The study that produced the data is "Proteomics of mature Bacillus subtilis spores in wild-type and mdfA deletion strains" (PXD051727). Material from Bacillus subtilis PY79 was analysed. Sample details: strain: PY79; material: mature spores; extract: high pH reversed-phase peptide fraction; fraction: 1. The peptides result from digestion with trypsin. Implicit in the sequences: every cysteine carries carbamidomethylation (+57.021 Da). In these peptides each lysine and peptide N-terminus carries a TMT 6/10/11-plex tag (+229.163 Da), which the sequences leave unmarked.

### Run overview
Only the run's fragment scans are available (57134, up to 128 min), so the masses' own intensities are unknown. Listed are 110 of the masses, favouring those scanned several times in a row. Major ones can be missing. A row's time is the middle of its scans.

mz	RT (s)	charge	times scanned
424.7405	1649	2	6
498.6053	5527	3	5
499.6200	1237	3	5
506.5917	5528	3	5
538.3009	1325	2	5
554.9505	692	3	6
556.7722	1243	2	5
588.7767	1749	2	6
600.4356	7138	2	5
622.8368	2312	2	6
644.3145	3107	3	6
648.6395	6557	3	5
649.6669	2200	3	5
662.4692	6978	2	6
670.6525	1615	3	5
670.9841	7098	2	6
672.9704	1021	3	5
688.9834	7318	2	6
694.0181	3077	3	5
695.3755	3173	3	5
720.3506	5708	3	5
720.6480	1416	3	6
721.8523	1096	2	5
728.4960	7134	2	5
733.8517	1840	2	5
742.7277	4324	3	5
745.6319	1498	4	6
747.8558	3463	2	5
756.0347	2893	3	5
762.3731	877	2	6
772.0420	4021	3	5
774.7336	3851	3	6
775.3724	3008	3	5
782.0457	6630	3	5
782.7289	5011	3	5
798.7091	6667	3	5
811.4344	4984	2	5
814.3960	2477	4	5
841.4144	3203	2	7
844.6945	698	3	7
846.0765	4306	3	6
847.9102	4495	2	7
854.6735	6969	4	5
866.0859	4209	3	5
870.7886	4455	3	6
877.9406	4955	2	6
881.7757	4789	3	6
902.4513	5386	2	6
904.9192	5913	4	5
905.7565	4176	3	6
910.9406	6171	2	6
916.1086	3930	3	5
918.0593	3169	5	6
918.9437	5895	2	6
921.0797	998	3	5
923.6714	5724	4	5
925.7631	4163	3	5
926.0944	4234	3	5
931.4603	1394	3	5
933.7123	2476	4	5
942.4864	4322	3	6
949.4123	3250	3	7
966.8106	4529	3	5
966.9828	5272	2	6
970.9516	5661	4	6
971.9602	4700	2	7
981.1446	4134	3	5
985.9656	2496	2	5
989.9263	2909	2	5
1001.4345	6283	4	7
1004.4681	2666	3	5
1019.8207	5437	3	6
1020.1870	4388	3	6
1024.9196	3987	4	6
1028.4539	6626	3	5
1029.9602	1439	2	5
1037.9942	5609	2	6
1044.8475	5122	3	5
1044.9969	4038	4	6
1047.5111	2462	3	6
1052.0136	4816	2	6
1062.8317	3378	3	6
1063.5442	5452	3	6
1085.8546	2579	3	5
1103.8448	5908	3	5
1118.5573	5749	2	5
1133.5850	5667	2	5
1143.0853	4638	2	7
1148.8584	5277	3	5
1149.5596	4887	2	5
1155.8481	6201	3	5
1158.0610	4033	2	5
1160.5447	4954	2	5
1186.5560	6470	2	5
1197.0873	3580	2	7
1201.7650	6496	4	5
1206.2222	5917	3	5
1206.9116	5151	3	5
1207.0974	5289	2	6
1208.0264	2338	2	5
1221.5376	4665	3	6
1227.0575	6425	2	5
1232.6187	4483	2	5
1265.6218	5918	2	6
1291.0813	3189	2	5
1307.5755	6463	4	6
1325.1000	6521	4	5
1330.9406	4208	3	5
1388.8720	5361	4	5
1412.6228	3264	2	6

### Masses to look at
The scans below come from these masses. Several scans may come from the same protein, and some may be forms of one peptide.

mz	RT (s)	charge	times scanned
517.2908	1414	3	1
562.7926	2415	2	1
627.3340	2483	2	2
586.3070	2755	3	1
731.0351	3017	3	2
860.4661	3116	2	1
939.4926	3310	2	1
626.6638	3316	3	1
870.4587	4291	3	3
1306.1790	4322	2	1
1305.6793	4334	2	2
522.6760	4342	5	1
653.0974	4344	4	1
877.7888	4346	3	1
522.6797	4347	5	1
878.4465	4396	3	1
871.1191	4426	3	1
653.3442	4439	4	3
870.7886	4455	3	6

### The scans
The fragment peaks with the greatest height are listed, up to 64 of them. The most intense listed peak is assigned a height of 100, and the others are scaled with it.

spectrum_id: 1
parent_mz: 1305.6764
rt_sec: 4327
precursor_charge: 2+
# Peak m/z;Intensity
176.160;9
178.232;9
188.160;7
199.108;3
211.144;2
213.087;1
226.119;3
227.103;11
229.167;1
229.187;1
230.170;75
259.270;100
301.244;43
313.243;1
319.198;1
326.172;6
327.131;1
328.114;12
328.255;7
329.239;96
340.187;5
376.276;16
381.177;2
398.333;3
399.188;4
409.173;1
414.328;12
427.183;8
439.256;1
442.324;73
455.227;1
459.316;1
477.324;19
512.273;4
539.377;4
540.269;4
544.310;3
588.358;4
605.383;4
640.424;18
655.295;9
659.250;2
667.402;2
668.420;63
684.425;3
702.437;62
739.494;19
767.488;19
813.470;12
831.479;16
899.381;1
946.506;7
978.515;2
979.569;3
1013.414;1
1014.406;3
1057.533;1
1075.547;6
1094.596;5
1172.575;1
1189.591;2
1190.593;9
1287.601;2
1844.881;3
Proposed sequence: VLPEVPN[Deamidated]DVIDNEDEPQTK, 0.90
Fragment assignments: internal-PE-CO 199.108 | internal-LP 211.144 | internal-PN[Deamidated] 213.087 | internal-PQ 226.119 | internal-PE 227.103 | whole tag 230.170 | a1 301.244 | internal-PEV 326.172 | internal-PN[Deamidated]D 328.114 | b1 329.239 | internal-LPE 340.187 | y1 376.276 | a2 414.328 | internal-VPN[Deamidated]D 427.183 | internal-LPEV 439.256 | b2 442.324 | y2-H2O 459.316 | y2 477.324 | b3 539.377 | internal-PN[Deamidated]DVI 540.269 | y3-NH3 588.358 | y3 605.383 | a4 640.424 | internal-PN[Deamidated]DVID 655.295 | b4 668.420 | y4-H2O 684.425 | y4 702.437 | a5 739.494 | b5 767.488 | y5-H2O 813.470 | y5 831.479 | y6 946.506 | b7 979.569 | y7-H2O 1057.533 | y7 1075.547 | b8 1094.596 | y8-NH3 1172.575 | y8 1189.591 | y9-NH3 1287.601

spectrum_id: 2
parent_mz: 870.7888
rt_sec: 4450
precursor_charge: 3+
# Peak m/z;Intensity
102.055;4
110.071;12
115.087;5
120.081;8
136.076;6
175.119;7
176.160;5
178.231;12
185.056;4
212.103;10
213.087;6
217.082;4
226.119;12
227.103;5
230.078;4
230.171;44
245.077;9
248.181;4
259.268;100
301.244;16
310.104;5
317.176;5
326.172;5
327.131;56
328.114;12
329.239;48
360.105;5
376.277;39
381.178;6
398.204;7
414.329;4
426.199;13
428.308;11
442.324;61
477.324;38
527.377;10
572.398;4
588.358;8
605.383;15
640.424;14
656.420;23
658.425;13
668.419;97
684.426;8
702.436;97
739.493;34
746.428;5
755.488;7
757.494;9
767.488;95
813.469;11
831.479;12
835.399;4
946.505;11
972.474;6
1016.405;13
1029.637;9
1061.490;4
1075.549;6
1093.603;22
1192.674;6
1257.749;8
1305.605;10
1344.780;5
Same neutral mass as scan 1, in a different charge state, but 2 min later. A modification may sit on another residue here, which would move the fragments between the two sites. The peaks in common include that scan's b5, y1, y2, y3, y4, y5, y6 and y7.
Proposed sequence: VLPEVPNDVIDN[Deamidated]EDEPQTK, 0.95
Fragment assignments: immonium E 102.055 | internal-PN 212.103 | internal-N[Deamidated]E-CO 217.082 | internal-PQ 226.119 | internal-PE 227.103 | internal-ND 230.078 | whole tag 230.171 | internal-N[Deamidated]E 245.077 | a1 301.244 | internal-PEV 326.172 | internal-PND 327.131 | b1 329.239 | internal-DN[Deamidated]E 360.105 | y1 376.277 | a2 414.329 | internal-VPND 426.199 | b2 442.324 | y2 477.324 | y3-NH3 588.358 | y3 605.383 | a4 640.424 | b4 668.419 | y4-H2O 684.426 | y4 702.436 | a5 739.493 | b5 767.488 | y5-H2O 813.469 | y5 831.479 | y6 946.505 | y7 1075.549 | b8 1093.603 | b9 1192.674 | y9 1305.605

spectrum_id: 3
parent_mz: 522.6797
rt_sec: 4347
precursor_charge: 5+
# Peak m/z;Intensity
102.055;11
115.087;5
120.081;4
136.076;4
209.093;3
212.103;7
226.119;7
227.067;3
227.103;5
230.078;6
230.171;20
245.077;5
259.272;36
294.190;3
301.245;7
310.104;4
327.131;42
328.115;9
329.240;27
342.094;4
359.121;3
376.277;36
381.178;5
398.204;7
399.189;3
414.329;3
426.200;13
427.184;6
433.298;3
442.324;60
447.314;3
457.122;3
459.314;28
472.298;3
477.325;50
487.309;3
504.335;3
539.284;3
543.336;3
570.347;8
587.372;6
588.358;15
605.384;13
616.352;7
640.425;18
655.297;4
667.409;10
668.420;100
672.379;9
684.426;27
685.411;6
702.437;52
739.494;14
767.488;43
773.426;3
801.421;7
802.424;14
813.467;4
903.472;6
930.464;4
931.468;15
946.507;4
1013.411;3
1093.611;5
Relative to scan 1, this peptide measures about 0.98 Da lighter. The peaks in common include scan 1's b2, b4, b5, y1, y2, y3, y4 and y6. Moved by the same mass: scan 1's b8 to 1093.611.
Proposed sequence: VLPEVPNDVIDNEDEPQTK, 0.99
Fragment assignments: immonium E 102.055 | internal-PE-H2O 209.093 | internal-PN 212.103 | internal-PQ 226.119 | internal-ED-H2O 227.067 | internal-PE 227.103 | internal-ND 230.078 | whole tag 230.171 | internal-ED 245.077 | y3-H2O++ 294.190 | a1 301.245 | internal-PND 327.131 | b1 329.240 | internal-DNE 359.121 | y1 376.277 | a2 414.329 | internal-VPND 426.200 | b2 442.324 | y2-H2O 459.314 | y2 477.325 | internal-PNDVI 539.284 | y3-H2O 587.372 | y3-NH3 588.358 | y3 605.384 | a4 640.425 | b4 668.420 | y4-H2O 684.426 | y4-NH3 685.411 | y4 702.437 | a5 739.494 | b5 767.488 | y5-H2O 813.467 | y6 946.507 | b8 1093.611

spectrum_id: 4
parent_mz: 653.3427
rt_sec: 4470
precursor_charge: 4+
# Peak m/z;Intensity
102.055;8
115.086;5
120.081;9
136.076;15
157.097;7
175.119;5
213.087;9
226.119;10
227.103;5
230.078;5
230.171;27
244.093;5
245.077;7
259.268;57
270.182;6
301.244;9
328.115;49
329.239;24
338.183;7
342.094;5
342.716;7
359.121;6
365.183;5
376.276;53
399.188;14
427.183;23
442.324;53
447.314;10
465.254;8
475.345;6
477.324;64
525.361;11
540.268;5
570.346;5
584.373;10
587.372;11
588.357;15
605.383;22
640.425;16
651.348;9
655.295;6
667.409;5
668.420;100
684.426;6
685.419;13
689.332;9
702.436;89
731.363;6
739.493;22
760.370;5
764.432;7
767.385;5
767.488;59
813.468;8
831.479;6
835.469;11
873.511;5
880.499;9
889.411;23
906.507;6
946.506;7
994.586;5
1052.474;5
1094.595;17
The same neutral mass as scan 2, in a different charge state and at about the same time. A modification may sit on another residue here, which would move the fragments between the two sites. Recurring here: that scan's b4, b5, y1, y2, y3, y4, y5 and y6.
Proposed sequence: VLPEVPN[Deamidated]DVIDNEDEPQTK, 0.95
Fragment assignments: immonium E 102.055 | internal-PN[Deamidated] 213.087 | internal-PQ 226.119 | internal-PE 227.103 | internal-DN 230.078 | whole tag 230.171 | internal-NE 244.093 | internal-ED 245.077 | a1 301.244 | internal-PN[Deamidated]D 328.115 | b1 329.239 | y4-H2O++ 342.716 | internal-DNE 359.121 | y1 376.276 | internal-VPN[Deamidated]D 427.183 | b2 442.324 | y2 477.324 | internal-PN[Deamidated]DVI 540.268 | y3-H2O 587.372 | y3-NH3 588.357 | y3 605.383 | a4 640.425 | internal-PN[Deamidated]DVID 655.295 | b4 668.420 | y4-H2O 684.426 | y4 702.436 | a5 739.493 | b5 767.488 | y5-H2O 813.468 | y5 831.479 | y6 946.506 | b8 1094.595

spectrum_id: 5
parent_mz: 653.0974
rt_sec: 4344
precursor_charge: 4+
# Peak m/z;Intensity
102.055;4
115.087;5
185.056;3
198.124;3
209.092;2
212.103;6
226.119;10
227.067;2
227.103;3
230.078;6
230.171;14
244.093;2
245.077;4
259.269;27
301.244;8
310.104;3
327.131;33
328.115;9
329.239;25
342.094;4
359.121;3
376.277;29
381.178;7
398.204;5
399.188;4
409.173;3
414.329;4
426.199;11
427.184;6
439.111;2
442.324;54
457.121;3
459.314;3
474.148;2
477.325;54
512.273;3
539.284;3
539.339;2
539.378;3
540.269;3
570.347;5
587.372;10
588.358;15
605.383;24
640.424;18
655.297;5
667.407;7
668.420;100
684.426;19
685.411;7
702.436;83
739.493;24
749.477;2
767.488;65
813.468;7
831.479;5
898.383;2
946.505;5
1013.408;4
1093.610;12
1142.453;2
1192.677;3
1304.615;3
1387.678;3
The same neutral mass as scan 3, at another charge and at about the same time. Shared peaks include that scan's b4, b5, b8, y1, y2, y3, y4 and y6.
Proposed sequence: VLPEVPNDVIDNEDEPQTK, 0.99
Fragment assignments: immonium E 102.055 | internal-PQ-CO 198.124 | internal-PE-H2O 209.092 | internal-PN 212.103 | internal-PQ 226.119 | internal-ED-H2O 227.067 | internal-PE 227.103 | internal-ND 230.078 | whole tag 230.171 | internal-NE 244.093 | internal-ED 245.077 | a1 301.244 | internal-PND 327.131 | b1 329.239 | internal-DNE 359.121 | y1 376.277 | a2 414.329 | internal-VPND 426.199 | b2 442.324 | y2-H2O 459.314 | internal-DNED 474.148 | y2 477.325 | internal-PNDVI 539.284 | b3 539.378 | y3-H2O 587.372 | y3-NH3 588.358 | y3 605.383 | a4 640.424 | b4 668.420 | y4-H2O 684.426 | y4-NH3 685.411 | y4 702.436 | a5 739.493 | b5-H2O 749.477 | b5 767.488 | y5-H2O 813.468 | y5 831.479 | y6 946.505 | b8 1093.610 | b9 1192.677 | y9 1304.615

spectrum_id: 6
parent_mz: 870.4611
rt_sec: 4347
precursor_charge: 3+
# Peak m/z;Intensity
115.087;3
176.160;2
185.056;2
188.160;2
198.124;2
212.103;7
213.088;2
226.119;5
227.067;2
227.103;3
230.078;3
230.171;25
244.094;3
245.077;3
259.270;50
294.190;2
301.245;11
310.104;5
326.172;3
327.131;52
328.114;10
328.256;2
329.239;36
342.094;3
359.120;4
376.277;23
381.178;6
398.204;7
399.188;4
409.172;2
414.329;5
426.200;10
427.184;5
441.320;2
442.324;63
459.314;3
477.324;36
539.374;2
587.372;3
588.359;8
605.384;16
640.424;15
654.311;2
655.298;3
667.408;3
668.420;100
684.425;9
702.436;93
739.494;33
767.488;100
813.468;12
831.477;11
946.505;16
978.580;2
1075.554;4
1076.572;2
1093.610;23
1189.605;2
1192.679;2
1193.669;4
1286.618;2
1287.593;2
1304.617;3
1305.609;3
Same neutral mass as scan 3, at another charge and at about the same time. Shared peaks include that scan's b4, b5, b8, y1, y2, y3, y4 and y6.
Proposed sequence: VLPEVPNDVIDNEDEPQTK, 0.99
Fragment assignments: internal-PQ-CO 198.124 | internal-PN 212.103 | internal-PQ 226.119 | internal-ED-H2O 227.067 | internal-PE 227.103 | internal-ND 230.078 | whole tag 230.171 | internal-NE 244.094 | internal-ED 245.077 | y3-H2O++ 294.190 | a1 301.245 | internal-PEV 326.172 | internal-PND 327.131 | b1 329.239 | internal-DNE 359.120 | y1 376.277 | a2 414.329 | internal-VPND 426.200 | b2 442.324 | y2-H2O 459.314 | y2 477.324 | b3 539.374 | y3-H2O 587.372 | y3-NH3 588.359 | y3 605.384 | a4 640.424 | internal-PNDVID 654.311 | b4 668.420 | y4-H2O 684.425 | y4 702.436 | a5 739.494 | b5 767.488 | y5-H2O 813.468 | y5 831.477 | y6 946.505 | b7 978.580 | y7 1075.554 | b8 1093.610 | b9 1192.679 | y9-H2O 1286.618 | y9-NH3 1287.593 | y9 1304.617

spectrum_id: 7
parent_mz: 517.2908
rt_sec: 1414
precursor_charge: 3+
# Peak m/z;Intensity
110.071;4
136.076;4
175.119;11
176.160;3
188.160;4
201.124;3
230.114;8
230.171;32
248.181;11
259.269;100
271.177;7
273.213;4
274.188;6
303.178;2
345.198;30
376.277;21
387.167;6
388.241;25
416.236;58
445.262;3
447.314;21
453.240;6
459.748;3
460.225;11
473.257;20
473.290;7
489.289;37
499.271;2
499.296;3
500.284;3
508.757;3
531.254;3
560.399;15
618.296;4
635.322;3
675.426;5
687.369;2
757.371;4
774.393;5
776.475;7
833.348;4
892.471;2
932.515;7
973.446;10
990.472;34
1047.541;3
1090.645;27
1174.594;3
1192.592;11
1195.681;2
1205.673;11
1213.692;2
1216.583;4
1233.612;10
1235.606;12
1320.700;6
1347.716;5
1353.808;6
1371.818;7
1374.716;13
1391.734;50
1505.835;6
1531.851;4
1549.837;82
Proposed sequence: DN[Deamidated]GTRTDIAK, 0.99
Fragment assignments: whole tag 230.171 | b1 345.198 | y1 376.277 | y2 447.314 | b2 460.225 | y3 560.399 | b4 618.296 | y4 675.426 | b5-NH3 757.371 | b5 774.393 | y5 776.475 | b7-NH3 973.446 | b7 990.472 | y8 1090.645 | b9 1174.594 | y9 1205.673

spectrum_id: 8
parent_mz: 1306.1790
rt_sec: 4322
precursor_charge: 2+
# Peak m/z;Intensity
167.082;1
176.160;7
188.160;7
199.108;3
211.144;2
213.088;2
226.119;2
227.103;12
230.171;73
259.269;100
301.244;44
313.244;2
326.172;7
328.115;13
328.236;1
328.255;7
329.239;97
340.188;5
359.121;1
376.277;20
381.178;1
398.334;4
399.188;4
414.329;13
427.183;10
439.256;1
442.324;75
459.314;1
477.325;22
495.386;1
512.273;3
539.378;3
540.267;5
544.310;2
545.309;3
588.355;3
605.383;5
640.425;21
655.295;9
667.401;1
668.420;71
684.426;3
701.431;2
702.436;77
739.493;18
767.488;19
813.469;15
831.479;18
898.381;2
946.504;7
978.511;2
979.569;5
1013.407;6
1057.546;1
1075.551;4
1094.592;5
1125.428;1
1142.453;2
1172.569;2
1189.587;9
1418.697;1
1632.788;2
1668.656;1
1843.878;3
Proposed sequence: VLPEVPN[Deamidated]DVIDNEDEPQTK isolated at M+1, 0.85
Fragment assignments: internal-PE-CO 199.108 | internal-LP 211.144 | internal-PN[Deamidated] 213.088 | internal-PQ 226.119 | internal-PE 227.103 | whole tag 230.171 | a1 301.244 | internal-PEV 326.172 | internal-PN[Deamidated]D 328.115 | b1 329.239 | internal-LPE 340.188 | internal-DNE 359.121 | y1 376.277 | a2 414.329 | internal-VPN[Deamidated]D 427.183 | internal-LPEV 439.256 | b2 442.324 | y2-H2O 459.314 | y2 477.325 | b3 539.378 | internal-PN[Deamidated]DVI 540.267 | y3-NH3 588.355 | y3 605.383 | a4 640.425 | internal-PN[Deamidated]DVID 655.295 | b4 668.420 | y4-H2O 684.426 | y4 702.436 | a5 739.493 | b5 767.488 | y5-H2O 813.469 | y5 831.479 | y6 946.504 | b7 979.569 | y7-H2O 1057.546 | y7 1075.551 | b8 1094.592 | y8-NH3 1172.569 | y8 1189.587 | y14 1843.878

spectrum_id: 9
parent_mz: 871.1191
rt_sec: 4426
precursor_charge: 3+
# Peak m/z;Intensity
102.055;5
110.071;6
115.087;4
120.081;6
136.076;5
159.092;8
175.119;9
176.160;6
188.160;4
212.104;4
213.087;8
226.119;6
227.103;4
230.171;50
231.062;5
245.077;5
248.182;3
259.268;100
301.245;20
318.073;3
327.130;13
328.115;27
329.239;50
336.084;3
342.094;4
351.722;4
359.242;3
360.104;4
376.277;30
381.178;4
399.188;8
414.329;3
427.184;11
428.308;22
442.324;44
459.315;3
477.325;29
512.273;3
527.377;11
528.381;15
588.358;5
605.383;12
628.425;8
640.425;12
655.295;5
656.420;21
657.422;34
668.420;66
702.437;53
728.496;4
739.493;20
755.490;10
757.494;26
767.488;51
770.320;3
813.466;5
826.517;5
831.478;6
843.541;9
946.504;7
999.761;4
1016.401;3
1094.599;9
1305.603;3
Compared with scan 2, the neutral mass is about 0.99 Da heavier. Recurring here: that scan's b5, y1, y2, y3, y4, y5, y6 and y9. Shifted by that mass: scan 2's b8 to 1094.599.
Proposed sequence: VLPEVPN[Deamidated]DVIDN[Deamidated]EDEPQTK, 0.85 / VLPEVPN[Deamidated]DVIDNEDEPQTK isolated at M+1, 0.05
Deamidation and a 13C precursor both add about 1 Da.
Fragment assignments for the leading candidate: immonium E 102.055 | internal-PN[Deamidated] 213.087 | internal-PQ 226.119 | internal-PE 227.103 | whole tag 230.171 | internal-N[Deamidated]D 231.062 | internal-N[Deamidated]E 245.077 | a1 301.245 | internal-PN[Deamidated]D 328.115 | b1 329.239 | internal-DN[Deamidated]E-H2O 342.094 | y4++ 351.722 | internal-DN[Deamidated]E 360.104 | y1 376.277 | a2 414.329 | internal-VPN[Deamidated]D 427.184 | b2 442.324 | y2-H2O 459.315 | y2 477.325 | y3-NH3 588.358 | y3 605.383 | a4 640.425 | internal-PN[Deamidated]DVID 655.295 | b4 668.420 | y4 702.437 | a5 739.493 | b5 767.488 | y5-H2O 813.466 | y5 831.478 | y6 946.504 | b8 1094.599 | y9 1305.603

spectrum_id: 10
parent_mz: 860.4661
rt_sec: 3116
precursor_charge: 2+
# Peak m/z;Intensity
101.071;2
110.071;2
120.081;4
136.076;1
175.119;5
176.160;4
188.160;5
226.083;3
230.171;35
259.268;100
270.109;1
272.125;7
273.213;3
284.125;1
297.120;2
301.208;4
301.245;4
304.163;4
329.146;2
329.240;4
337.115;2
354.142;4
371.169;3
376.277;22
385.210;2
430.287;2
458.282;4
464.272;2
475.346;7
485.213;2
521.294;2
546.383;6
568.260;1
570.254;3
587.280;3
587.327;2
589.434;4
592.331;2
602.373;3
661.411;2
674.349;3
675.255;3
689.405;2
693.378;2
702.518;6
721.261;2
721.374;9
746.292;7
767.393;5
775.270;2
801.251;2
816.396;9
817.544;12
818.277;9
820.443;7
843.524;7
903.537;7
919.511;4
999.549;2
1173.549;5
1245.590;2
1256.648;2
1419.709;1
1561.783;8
Proposed sequence: AYGAEVVLTPGEER, 0.90
Fragment assignments: immonium Y 136.076 | y1 175.119 | whole tag 230.171 | a1 273.213 | b1 301.208 | y2 304.163 | b2 464.272 | b3 521.294 | y5-NH3 570.254 | y5 587.280 | b4 592.331 | a5 693.378 | b5 721.374 | b6 820.443 | b7 919.511 | y9 999.549 | y12 1256.648 | y13 1419.709

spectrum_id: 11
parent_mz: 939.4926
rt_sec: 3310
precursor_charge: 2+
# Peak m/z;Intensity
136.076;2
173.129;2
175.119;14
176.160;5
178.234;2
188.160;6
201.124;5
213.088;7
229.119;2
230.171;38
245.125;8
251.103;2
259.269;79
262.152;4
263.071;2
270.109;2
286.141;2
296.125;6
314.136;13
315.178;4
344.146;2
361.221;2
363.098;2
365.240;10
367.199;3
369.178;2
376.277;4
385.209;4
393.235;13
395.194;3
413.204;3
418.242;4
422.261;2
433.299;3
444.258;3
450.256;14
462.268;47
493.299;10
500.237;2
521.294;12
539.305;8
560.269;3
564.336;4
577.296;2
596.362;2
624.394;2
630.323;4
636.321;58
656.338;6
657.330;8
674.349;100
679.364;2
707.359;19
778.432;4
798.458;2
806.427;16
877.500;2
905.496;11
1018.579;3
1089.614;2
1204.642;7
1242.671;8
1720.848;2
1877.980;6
Proposed sequence: YGAN[Deamidated]AVVIADPDTVSR, 0.99
Fragment assignments: immonium Y 136.076 | internal-TV-CO 173.129 | y1 175.119 | internal-TV 201.124 | internal-DP 213.088 | whole tag 230.171 | y2-NH3 245.125 | y2 262.152 | internal-N[Deamidated]AV 286.141 | internal-PDT-H2O 296.125 | internal-PDT 314.136 | y3 361.221 | a1 365.240 | internal-N[Deamidated]AVV 385.209 | b1 393.235 | internal-PDTV 413.204 | a2 422.261 | y4-H2O 444.258 | b2 450.256 | y4 462.268 | a3 493.299 | internal-PDTVS 500.237 | b3 521.294 | y5-NH3 560.269 | y5 577.296 | b4 636.321 | y6-H2O 656.338 | y6 674.349 | a5 679.364 | b5 707.359 | a6 778.432 | b6 806.427 | a7 877.500 | b7 905.496 | b8 1018.579 | b9 1089.614 | b10 1204.642 | y12 1242.671 | precursor 1877.980

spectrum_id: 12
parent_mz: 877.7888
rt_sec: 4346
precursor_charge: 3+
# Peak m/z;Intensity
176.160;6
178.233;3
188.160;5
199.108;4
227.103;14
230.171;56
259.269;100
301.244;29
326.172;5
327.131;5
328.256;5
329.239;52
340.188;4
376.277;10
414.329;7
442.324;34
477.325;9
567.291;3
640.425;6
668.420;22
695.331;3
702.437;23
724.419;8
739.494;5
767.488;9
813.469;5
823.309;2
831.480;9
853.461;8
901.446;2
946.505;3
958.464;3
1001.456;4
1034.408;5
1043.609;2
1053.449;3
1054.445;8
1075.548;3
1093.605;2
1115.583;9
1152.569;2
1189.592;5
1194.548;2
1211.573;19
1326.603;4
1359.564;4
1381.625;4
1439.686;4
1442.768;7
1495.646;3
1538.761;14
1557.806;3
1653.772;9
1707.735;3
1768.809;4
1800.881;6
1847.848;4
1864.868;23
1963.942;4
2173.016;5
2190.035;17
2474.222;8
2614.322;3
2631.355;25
Proposed sequence: no reliable match

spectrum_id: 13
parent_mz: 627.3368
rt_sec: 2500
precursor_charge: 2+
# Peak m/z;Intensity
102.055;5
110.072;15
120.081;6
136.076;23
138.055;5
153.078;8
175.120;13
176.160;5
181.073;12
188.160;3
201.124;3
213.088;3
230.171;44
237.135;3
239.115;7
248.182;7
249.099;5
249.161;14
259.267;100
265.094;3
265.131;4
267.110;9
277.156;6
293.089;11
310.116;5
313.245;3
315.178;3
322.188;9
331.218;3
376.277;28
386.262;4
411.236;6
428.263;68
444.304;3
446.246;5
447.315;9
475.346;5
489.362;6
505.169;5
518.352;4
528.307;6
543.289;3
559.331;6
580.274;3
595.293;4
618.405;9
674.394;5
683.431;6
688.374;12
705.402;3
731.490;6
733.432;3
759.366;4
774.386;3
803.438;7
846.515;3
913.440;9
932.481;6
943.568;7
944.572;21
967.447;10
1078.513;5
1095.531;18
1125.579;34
Proposed sequence: TLTEEEFR, 0.90
Fragment assignments: immonium E 102.055 | immonium F 120.081 | y1 175.120 | whole tag 230.171 | y2 322.188 | b1 331.218 | b2 444.304 | y4 580.274 | b4 674.394 | b5 803.438 | b6 932.481

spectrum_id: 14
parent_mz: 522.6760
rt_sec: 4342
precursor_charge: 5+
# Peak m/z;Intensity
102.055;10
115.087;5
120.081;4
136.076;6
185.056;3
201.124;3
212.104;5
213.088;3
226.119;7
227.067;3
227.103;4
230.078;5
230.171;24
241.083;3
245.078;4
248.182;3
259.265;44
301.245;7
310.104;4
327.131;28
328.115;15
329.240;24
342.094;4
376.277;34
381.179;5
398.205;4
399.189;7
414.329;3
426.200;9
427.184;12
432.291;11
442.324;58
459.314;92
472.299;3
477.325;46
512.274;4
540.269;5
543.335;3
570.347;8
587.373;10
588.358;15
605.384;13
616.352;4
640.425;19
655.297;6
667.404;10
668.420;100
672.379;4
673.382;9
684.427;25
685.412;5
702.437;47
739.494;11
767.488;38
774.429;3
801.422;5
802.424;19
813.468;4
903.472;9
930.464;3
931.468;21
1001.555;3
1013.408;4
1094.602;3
The same neutral mass as scan 5, at another charge and at about the same time. The peaks in common include scan 5's b1, b2, b4, b5, y1, y2, y3 and y4.
Proposed sequence: VLPEVPNDVIDNEDEPQTK, 0.90
Fragment assignments: immonium E 102.055 | internal-PN 212.104 | internal-PQ 226.119 | internal-ED-H2O 227.067 | internal-PE 227.103 | internal-ND 230.078 | whole tag 230.171 | internal-ED 245.078 | a1 301.245 | internal-PND 327.131 | b1 329.240 | y1 376.277 | a2 414.329 | internal-VPND 426.200 | b2 442.324 | y2-H2O 459.314 | y2 477.325 | y3-H2O 587.373 | y3-NH3 588.358 | y3 605.384 | a4 640.425 | b4 668.420 | y4-H2O 684.427 | y4-NH3 685.412 | y4 702.437 | a5 739.494 | b5 767.488 | y5-H2O 813.468

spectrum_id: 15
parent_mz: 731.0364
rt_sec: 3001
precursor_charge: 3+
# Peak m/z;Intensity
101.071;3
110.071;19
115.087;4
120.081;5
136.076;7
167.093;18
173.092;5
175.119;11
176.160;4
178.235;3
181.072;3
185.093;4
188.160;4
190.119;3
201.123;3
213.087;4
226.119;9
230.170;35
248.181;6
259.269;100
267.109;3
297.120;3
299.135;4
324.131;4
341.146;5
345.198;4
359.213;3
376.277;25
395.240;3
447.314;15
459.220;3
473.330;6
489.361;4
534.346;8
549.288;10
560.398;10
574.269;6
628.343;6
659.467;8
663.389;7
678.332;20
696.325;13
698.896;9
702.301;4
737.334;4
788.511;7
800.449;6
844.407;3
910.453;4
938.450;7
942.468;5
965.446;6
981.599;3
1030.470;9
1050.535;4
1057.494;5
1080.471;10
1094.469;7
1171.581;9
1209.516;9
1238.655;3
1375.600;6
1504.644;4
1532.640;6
Proposed sequence: EFGDPYPDQLHESAK, 0.99
Fragment assignments: immonium Q 101.071 | immonium H 110.071 | immonium F 120.081 | immonium Y 136.076 | whole tag 230.170 | internal-PDQ 341.146 | b1 359.213 | y1 376.277 | y2 447.314 | y3 534.346 | y4 663.389 | b4 678.332 | y5 800.449 | a6 910.453 | b6 938.450

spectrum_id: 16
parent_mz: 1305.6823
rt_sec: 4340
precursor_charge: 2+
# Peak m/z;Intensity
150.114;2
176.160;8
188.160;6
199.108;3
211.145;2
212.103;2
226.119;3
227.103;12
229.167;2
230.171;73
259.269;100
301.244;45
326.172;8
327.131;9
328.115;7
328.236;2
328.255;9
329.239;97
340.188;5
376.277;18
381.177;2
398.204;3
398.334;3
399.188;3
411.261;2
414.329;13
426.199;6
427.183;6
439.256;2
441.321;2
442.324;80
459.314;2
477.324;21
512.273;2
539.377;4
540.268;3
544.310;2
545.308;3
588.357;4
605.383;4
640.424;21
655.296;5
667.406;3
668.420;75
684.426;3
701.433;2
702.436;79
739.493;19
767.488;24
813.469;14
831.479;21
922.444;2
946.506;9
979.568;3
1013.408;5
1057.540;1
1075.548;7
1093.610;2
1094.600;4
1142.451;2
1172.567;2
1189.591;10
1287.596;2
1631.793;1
The same neutral mass as scan 2, at another charge, but 2 min earlier. A modification may sit on another residue here, which would move the fragments between the two sites. Shared peaks include scan 2's b5, y1, y2, y3, y4, y5, y6 and y7.
Proposed sequence: VLPEVPN[Deamidated]DVIDNEDEPQTK, 0.95
Fragment assignments: internal-PE-CO 199.108 | internal-LP 211.145 | internal-PQ 226.119 | internal-PE 227.103 | whole tag 230.171 | a1 301.244 | internal-PEV 326.172 | internal-PN[Deamidated]D 328.115 | b1 329.239 | internal-LPE 340.188 | y1 376.277 | a2 414.329 | internal-VPN[Deamidated]D 427.183 | internal-LPEV 439.256 | b2 442.324 | y2-H2O 459.314 | y2 477.324 | b3 539.377 | internal-PN[Deamidated]DVI 540.268 | y3-NH3 588.357 | y3 605.383 | a4 640.424 | internal-PN[Deamidated]DVID 655.296 | b4 668.420 | y4-H2O 684.426 | y4 702.436 | a5 739.493 | b5 767.488 | y5-H2O 813.469 | y5 831.479 | y14++ 922.444 | y6 946.506 | b7 979.568 | y7-H2O 1057.540 | y7 1075.548 | b8 1094.600 | y8-NH3 1172.567 | y8 1189.591 | y9-NH3 1287.596 | y12 1631.793

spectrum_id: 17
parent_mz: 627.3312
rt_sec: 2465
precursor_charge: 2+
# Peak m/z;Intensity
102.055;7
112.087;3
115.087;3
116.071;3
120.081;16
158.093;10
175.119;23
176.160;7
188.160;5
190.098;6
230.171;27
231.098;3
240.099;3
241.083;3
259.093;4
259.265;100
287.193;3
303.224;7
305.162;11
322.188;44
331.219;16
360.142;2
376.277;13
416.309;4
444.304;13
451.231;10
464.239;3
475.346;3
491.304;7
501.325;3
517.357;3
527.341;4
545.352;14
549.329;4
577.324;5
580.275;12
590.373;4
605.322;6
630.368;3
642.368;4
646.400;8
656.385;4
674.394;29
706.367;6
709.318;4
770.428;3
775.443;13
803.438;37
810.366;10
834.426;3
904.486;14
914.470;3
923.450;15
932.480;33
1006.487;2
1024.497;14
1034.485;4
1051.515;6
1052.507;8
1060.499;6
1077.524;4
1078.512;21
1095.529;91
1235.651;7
The same precursor as scan 13. Recurring here: that scan's b1, b2, b4, b5, b6, y1, y2 and y4.
Proposed sequence: TLTEEEFR, 0.99
Fragment assignments: immonium E 102.055 | immonium R-NH3 112.087 | immonium F 120.081 | y1-NH3 158.093 | y1 175.119 | whole tag 230.171 | internal-TE 231.098 | internal-EE-H2O 241.083 | internal-EE 259.093 | a1 303.224 | y2-NH3 305.162 | y2 322.188 | b1 331.219 | internal-TEE 360.142 | a2 416.309 | b2 444.304 | y3 451.231 | a3 517.357 | b3-H2O 527.341 | b3 545.352 | y4 580.275 | a4 646.400 | b4-H2O 656.385 | b4 674.394 | y5 709.318 | a5 775.443 | b5 803.438 | y6 810.366 | a6 904.486 | b6-H2O 914.470 | y7 923.450 | b6 932.480

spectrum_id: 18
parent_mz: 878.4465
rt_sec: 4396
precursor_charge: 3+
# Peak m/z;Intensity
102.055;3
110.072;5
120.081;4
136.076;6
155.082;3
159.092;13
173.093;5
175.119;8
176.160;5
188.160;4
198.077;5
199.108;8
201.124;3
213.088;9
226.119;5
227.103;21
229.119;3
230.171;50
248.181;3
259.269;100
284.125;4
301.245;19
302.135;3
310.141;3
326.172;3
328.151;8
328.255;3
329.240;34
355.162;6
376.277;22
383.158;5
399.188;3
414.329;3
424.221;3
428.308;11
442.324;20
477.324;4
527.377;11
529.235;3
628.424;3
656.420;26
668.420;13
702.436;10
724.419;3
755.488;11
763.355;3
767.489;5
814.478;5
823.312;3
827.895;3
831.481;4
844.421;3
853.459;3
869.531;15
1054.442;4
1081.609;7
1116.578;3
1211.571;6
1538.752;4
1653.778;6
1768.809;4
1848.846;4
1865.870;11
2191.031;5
Proposed sequence: VLPEVPNDVIDNEDEPQTK and an aluminium ion in place of three protons (+23.958 Da), position not fixed by the fragments, 0.40
Fragment assignments: immonium E 102.055 | whole tag 230.171 | a1 301.245 | internal-PEV 326.172 | b1 329.240 | internal-EPQ 355.162 | y1 376.277 | a2 414.329 | b2 442.324 | y2 477.324 | b4 668.420 | y4 702.436 | b5 767.489 | y5 831.481 | y14-H2O 1848.846

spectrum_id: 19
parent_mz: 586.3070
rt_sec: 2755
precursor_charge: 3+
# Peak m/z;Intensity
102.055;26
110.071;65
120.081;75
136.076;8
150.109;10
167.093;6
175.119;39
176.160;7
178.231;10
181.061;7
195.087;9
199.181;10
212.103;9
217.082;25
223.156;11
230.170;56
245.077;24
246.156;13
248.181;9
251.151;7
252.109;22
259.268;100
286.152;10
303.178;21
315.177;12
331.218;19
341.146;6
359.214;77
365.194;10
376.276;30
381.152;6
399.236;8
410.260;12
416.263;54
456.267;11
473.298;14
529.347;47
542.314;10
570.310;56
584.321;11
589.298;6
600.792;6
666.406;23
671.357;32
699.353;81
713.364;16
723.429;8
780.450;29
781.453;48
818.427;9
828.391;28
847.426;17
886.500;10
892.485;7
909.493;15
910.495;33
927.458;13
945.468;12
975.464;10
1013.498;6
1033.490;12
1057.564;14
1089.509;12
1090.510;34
Proposed sequence: EPNEFEGGHILGAR isolated at M+2, 0.99
Fragment assignments: immonium E 102.055 | immonium H 110.071 | immonium F 120.081 | internal-GH-CO 167.093 | y1 175.119 | internal-GH 195.087 | internal-PN 212.103 | internal-HI-CO 223.156 | whole tag 230.170 | y2 246.156 | internal-HI 251.151 | internal-GGH 252.109 | y3-NH3 286.152 | y3 303.178 | a1 331.218 | internal-PNE 341.146 | b1 359.214 | internal-GGHI 365.194 | internal-EGGH 381.152 | y4-NH3 399.236 | y4 416.263 | b2 456.267 | y5 529.347 | a3 542.314 | b3 570.310 | y6 666.406 | a4 671.357 | b4 699.353 | y7 723.429 | y8 780.450 | y8 isotope 781.453 | y9 909.493 | y9 isotope 910.495 | b6 975.464 | b8 1089.509 | b8 isotope 1090.510

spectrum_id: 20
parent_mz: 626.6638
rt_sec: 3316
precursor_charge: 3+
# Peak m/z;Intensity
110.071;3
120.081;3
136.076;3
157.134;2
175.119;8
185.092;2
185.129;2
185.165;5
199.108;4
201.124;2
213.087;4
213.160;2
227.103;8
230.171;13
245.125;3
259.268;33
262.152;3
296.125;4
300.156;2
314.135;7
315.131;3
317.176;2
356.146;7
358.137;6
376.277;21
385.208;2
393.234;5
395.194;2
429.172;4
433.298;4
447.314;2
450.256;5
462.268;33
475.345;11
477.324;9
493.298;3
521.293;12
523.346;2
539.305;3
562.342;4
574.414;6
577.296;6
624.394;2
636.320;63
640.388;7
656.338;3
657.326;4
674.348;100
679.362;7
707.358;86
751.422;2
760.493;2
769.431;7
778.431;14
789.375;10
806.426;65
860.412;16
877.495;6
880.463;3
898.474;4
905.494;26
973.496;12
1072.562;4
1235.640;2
The same neutral mass as scan 11, at another charge and at about the same time. The peaks in common include that scan's b5, b6, b7, y1, y2, y4, y5 and y6.
Proposed sequence: YGAN[Deamidated]AVVIADPDTVSR, 0.99
Fragment assignments: immonium Y 136.076 | internal-IA-CO 157.134 | y1 175.119 | internal-DP-CO 185.092 | internal-IA 185.129 | internal-VI-CO 185.165 | internal-TV 201.124 | internal-DP 213.087 | internal-VI 213.160 | whole tag 230.171 | y2-NH3 245.125 | y2 262.152 | internal-PDT-H2O 296.125 | internal-IAD 300.156 | internal-PDT 314.135 | internal-GAN[Deamidated]A 315.131 | internal-N[Deamidated]AVV 385.208 | b1 393.234 | y7++ 395.194 | b2 450.256 | y4 462.268 | a3 493.298 | b3 521.293 | y5 577.296 | b4 636.320 | y6-H2O 656.338 | y6-NH3 657.326 | y6 674.348 | a5 679.362 | b5 707.358 | a6 778.431 | y7 789.375 | b6 806.426 | y8 860.412 | a7 877.495 | b7 905.494 | y9 973.496 | y10 1072.562

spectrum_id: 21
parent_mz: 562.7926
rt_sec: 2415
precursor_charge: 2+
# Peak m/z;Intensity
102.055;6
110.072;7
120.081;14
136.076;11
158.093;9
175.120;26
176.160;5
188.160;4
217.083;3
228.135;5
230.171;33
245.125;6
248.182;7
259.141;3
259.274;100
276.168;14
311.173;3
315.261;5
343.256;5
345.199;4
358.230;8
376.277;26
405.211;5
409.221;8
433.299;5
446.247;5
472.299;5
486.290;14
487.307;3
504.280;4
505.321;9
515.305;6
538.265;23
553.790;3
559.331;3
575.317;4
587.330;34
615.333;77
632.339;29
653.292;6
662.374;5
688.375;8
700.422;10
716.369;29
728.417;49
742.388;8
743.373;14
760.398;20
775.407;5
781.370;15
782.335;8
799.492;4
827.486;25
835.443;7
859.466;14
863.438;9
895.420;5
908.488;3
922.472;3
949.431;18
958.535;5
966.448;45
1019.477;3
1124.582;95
Proposed sequence: IEDEFSR, 0.99
Fragment assignments: immonium E 102.055 | immonium F 120.081 | y1-NH3 158.093 | y1 175.120 | whole tag 230.171 | y2-NH3 245.125 | a1 315.261 | b1 343.256 | y3 409.221 | b2 472.299 | y4 538.265 | precursor-H2O++ 553.790 | a3 559.331 | b3 587.330 | y5 653.292 | a4 688.375 | b4 716.369 | y6 782.335 | a5 835.443 | b5 863.438 | precursor 1124.582

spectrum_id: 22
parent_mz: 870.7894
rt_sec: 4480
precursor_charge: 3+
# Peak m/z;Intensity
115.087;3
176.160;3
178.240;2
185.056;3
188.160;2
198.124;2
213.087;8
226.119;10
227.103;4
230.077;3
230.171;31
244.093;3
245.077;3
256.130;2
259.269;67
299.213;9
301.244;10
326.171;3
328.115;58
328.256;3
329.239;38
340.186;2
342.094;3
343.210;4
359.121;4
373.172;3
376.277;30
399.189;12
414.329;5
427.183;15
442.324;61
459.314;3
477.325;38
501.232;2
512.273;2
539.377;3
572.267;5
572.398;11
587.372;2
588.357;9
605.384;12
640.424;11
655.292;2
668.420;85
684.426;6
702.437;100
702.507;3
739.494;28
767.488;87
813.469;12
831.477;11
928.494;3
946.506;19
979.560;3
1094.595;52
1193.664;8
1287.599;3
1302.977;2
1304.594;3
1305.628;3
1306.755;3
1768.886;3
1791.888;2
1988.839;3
Same precursor as scan 2. A modification may sit on another residue here, which would move the fragments between the two sites. The peaks in common include scan 2's b4, b5, y1, y2, y3, y4, y5 and y6.
Proposed sequence: VLPEVPN[Deamidated]DVIDNEDEPQTK, 0.95
Fragment assignments: internal-PQ-CO 198.124 | internal-PN[Deamidated] 213.087 | internal-PQ 226.119 | internal-PE 227.103 | internal-DN 230.077 | whole tag 230.171 | internal-NE 244.093 | internal-ED 245.077 | a1 301.244 | internal-PEV 326.171 | internal-PN[Deamidated]D 328.115 | b1 329.239 | internal-LPE 340.186 | y4-NH3++ 343.210 | internal-DNE 359.121 | y1 376.277 | a2 414.329 | internal-VPN[Deamidated]D 427.183 | b2 442.324 | y2-H2O 459.314 | y2 477.325 | b3 539.377 | y3-H2O 587.372 | y3-NH3 588.357 | y3 605.384 | a4 640.424 | internal-PN[Deamidated]DVID 655.292 | b4 668.420 | y4-H2O 684.426 | y4 702.437 | a5 739.494 | b5 767.488 | y5-H2O 813.469 | y5 831.477 | y6-H2O 928.494 | y6 946.506 | b7 979.560 | b8 1094.595 | b9 1193.664 | y9-NH3 1287.599 | b10 1306.755

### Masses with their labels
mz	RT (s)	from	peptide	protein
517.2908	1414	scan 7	DN[Deamidated]GTRTDIAK	ylaJ
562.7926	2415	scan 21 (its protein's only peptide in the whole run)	IEDEFSR	ypiA (rests on one peptide)
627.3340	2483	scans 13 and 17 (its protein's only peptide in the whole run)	TLTEEEFR	yqhL (rests on one peptide)
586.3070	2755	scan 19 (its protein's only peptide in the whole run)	EPNEFEGGHILGAR isolated at M+2	yqhL (rests on one peptide)
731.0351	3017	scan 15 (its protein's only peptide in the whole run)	EFGDPYPDQLHESAK	cpfC (rests on one peptide)
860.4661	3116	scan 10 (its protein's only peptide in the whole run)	AYGAEVVLTPGEER	ytkP (rests on one peptide)
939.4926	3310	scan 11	YGAN[Deamidated]AVVIADPDTVSR	ylaJ
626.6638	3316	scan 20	YGAN[Deamidated]AVVIADPDTVSR	ylaJ
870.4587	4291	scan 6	VLPEVPNDVIDNEDEPQTK	ylaJ
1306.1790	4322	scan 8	VLPEVPN[Deamidated]DVIDNEDEPQTK isolated at M+1	ylaJ
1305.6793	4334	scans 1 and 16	VLPEVPN[Deamidated]DVIDNEDEPQTK	ylaJ
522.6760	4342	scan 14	VLPEVPNDVIDNEDEPQTK	ylaJ
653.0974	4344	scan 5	VLPEVPNDVIDNEDEPQTK	ylaJ
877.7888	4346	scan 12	unknown	-
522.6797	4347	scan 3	VLPEVPNDVIDNEDEPQTK	ylaJ
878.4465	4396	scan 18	VLPEVPNDVIDNEDEPQTK with an aluminium ion in place of three protons (+23.958 Da); the site is not settled (only a guess)	ylaJ, if the peptide is right
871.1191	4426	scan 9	VLPEVPN[Deamidated]DVIDN[Deamidated]EDEPQTK	ylaJ
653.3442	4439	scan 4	VLPEVPN[Deamidated]DVIDNEDEPQTK	ylaJ
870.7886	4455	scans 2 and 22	VLPEVPNDVIDN[Deamidated]EDEPQTK	ylaJ

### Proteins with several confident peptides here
- Scans 1, 2, 3, 4, 5, 6, 7, 8, 9, 11, 14, 16, 20 and 22: 3 peptides of Probable spore germination lipoprotein YlaJ (ylaJ, O07634). These scans cover residues 52-61, 116-131 and 159-177 of its 209 residues. Scan 18 may belong here too.
- Scans 13, 17 and 19: 2 peptides of Uncharacterized protein YqhL (yqhL, P54510). These scans cover residues 30-37 and 50-63 of its 126 residues.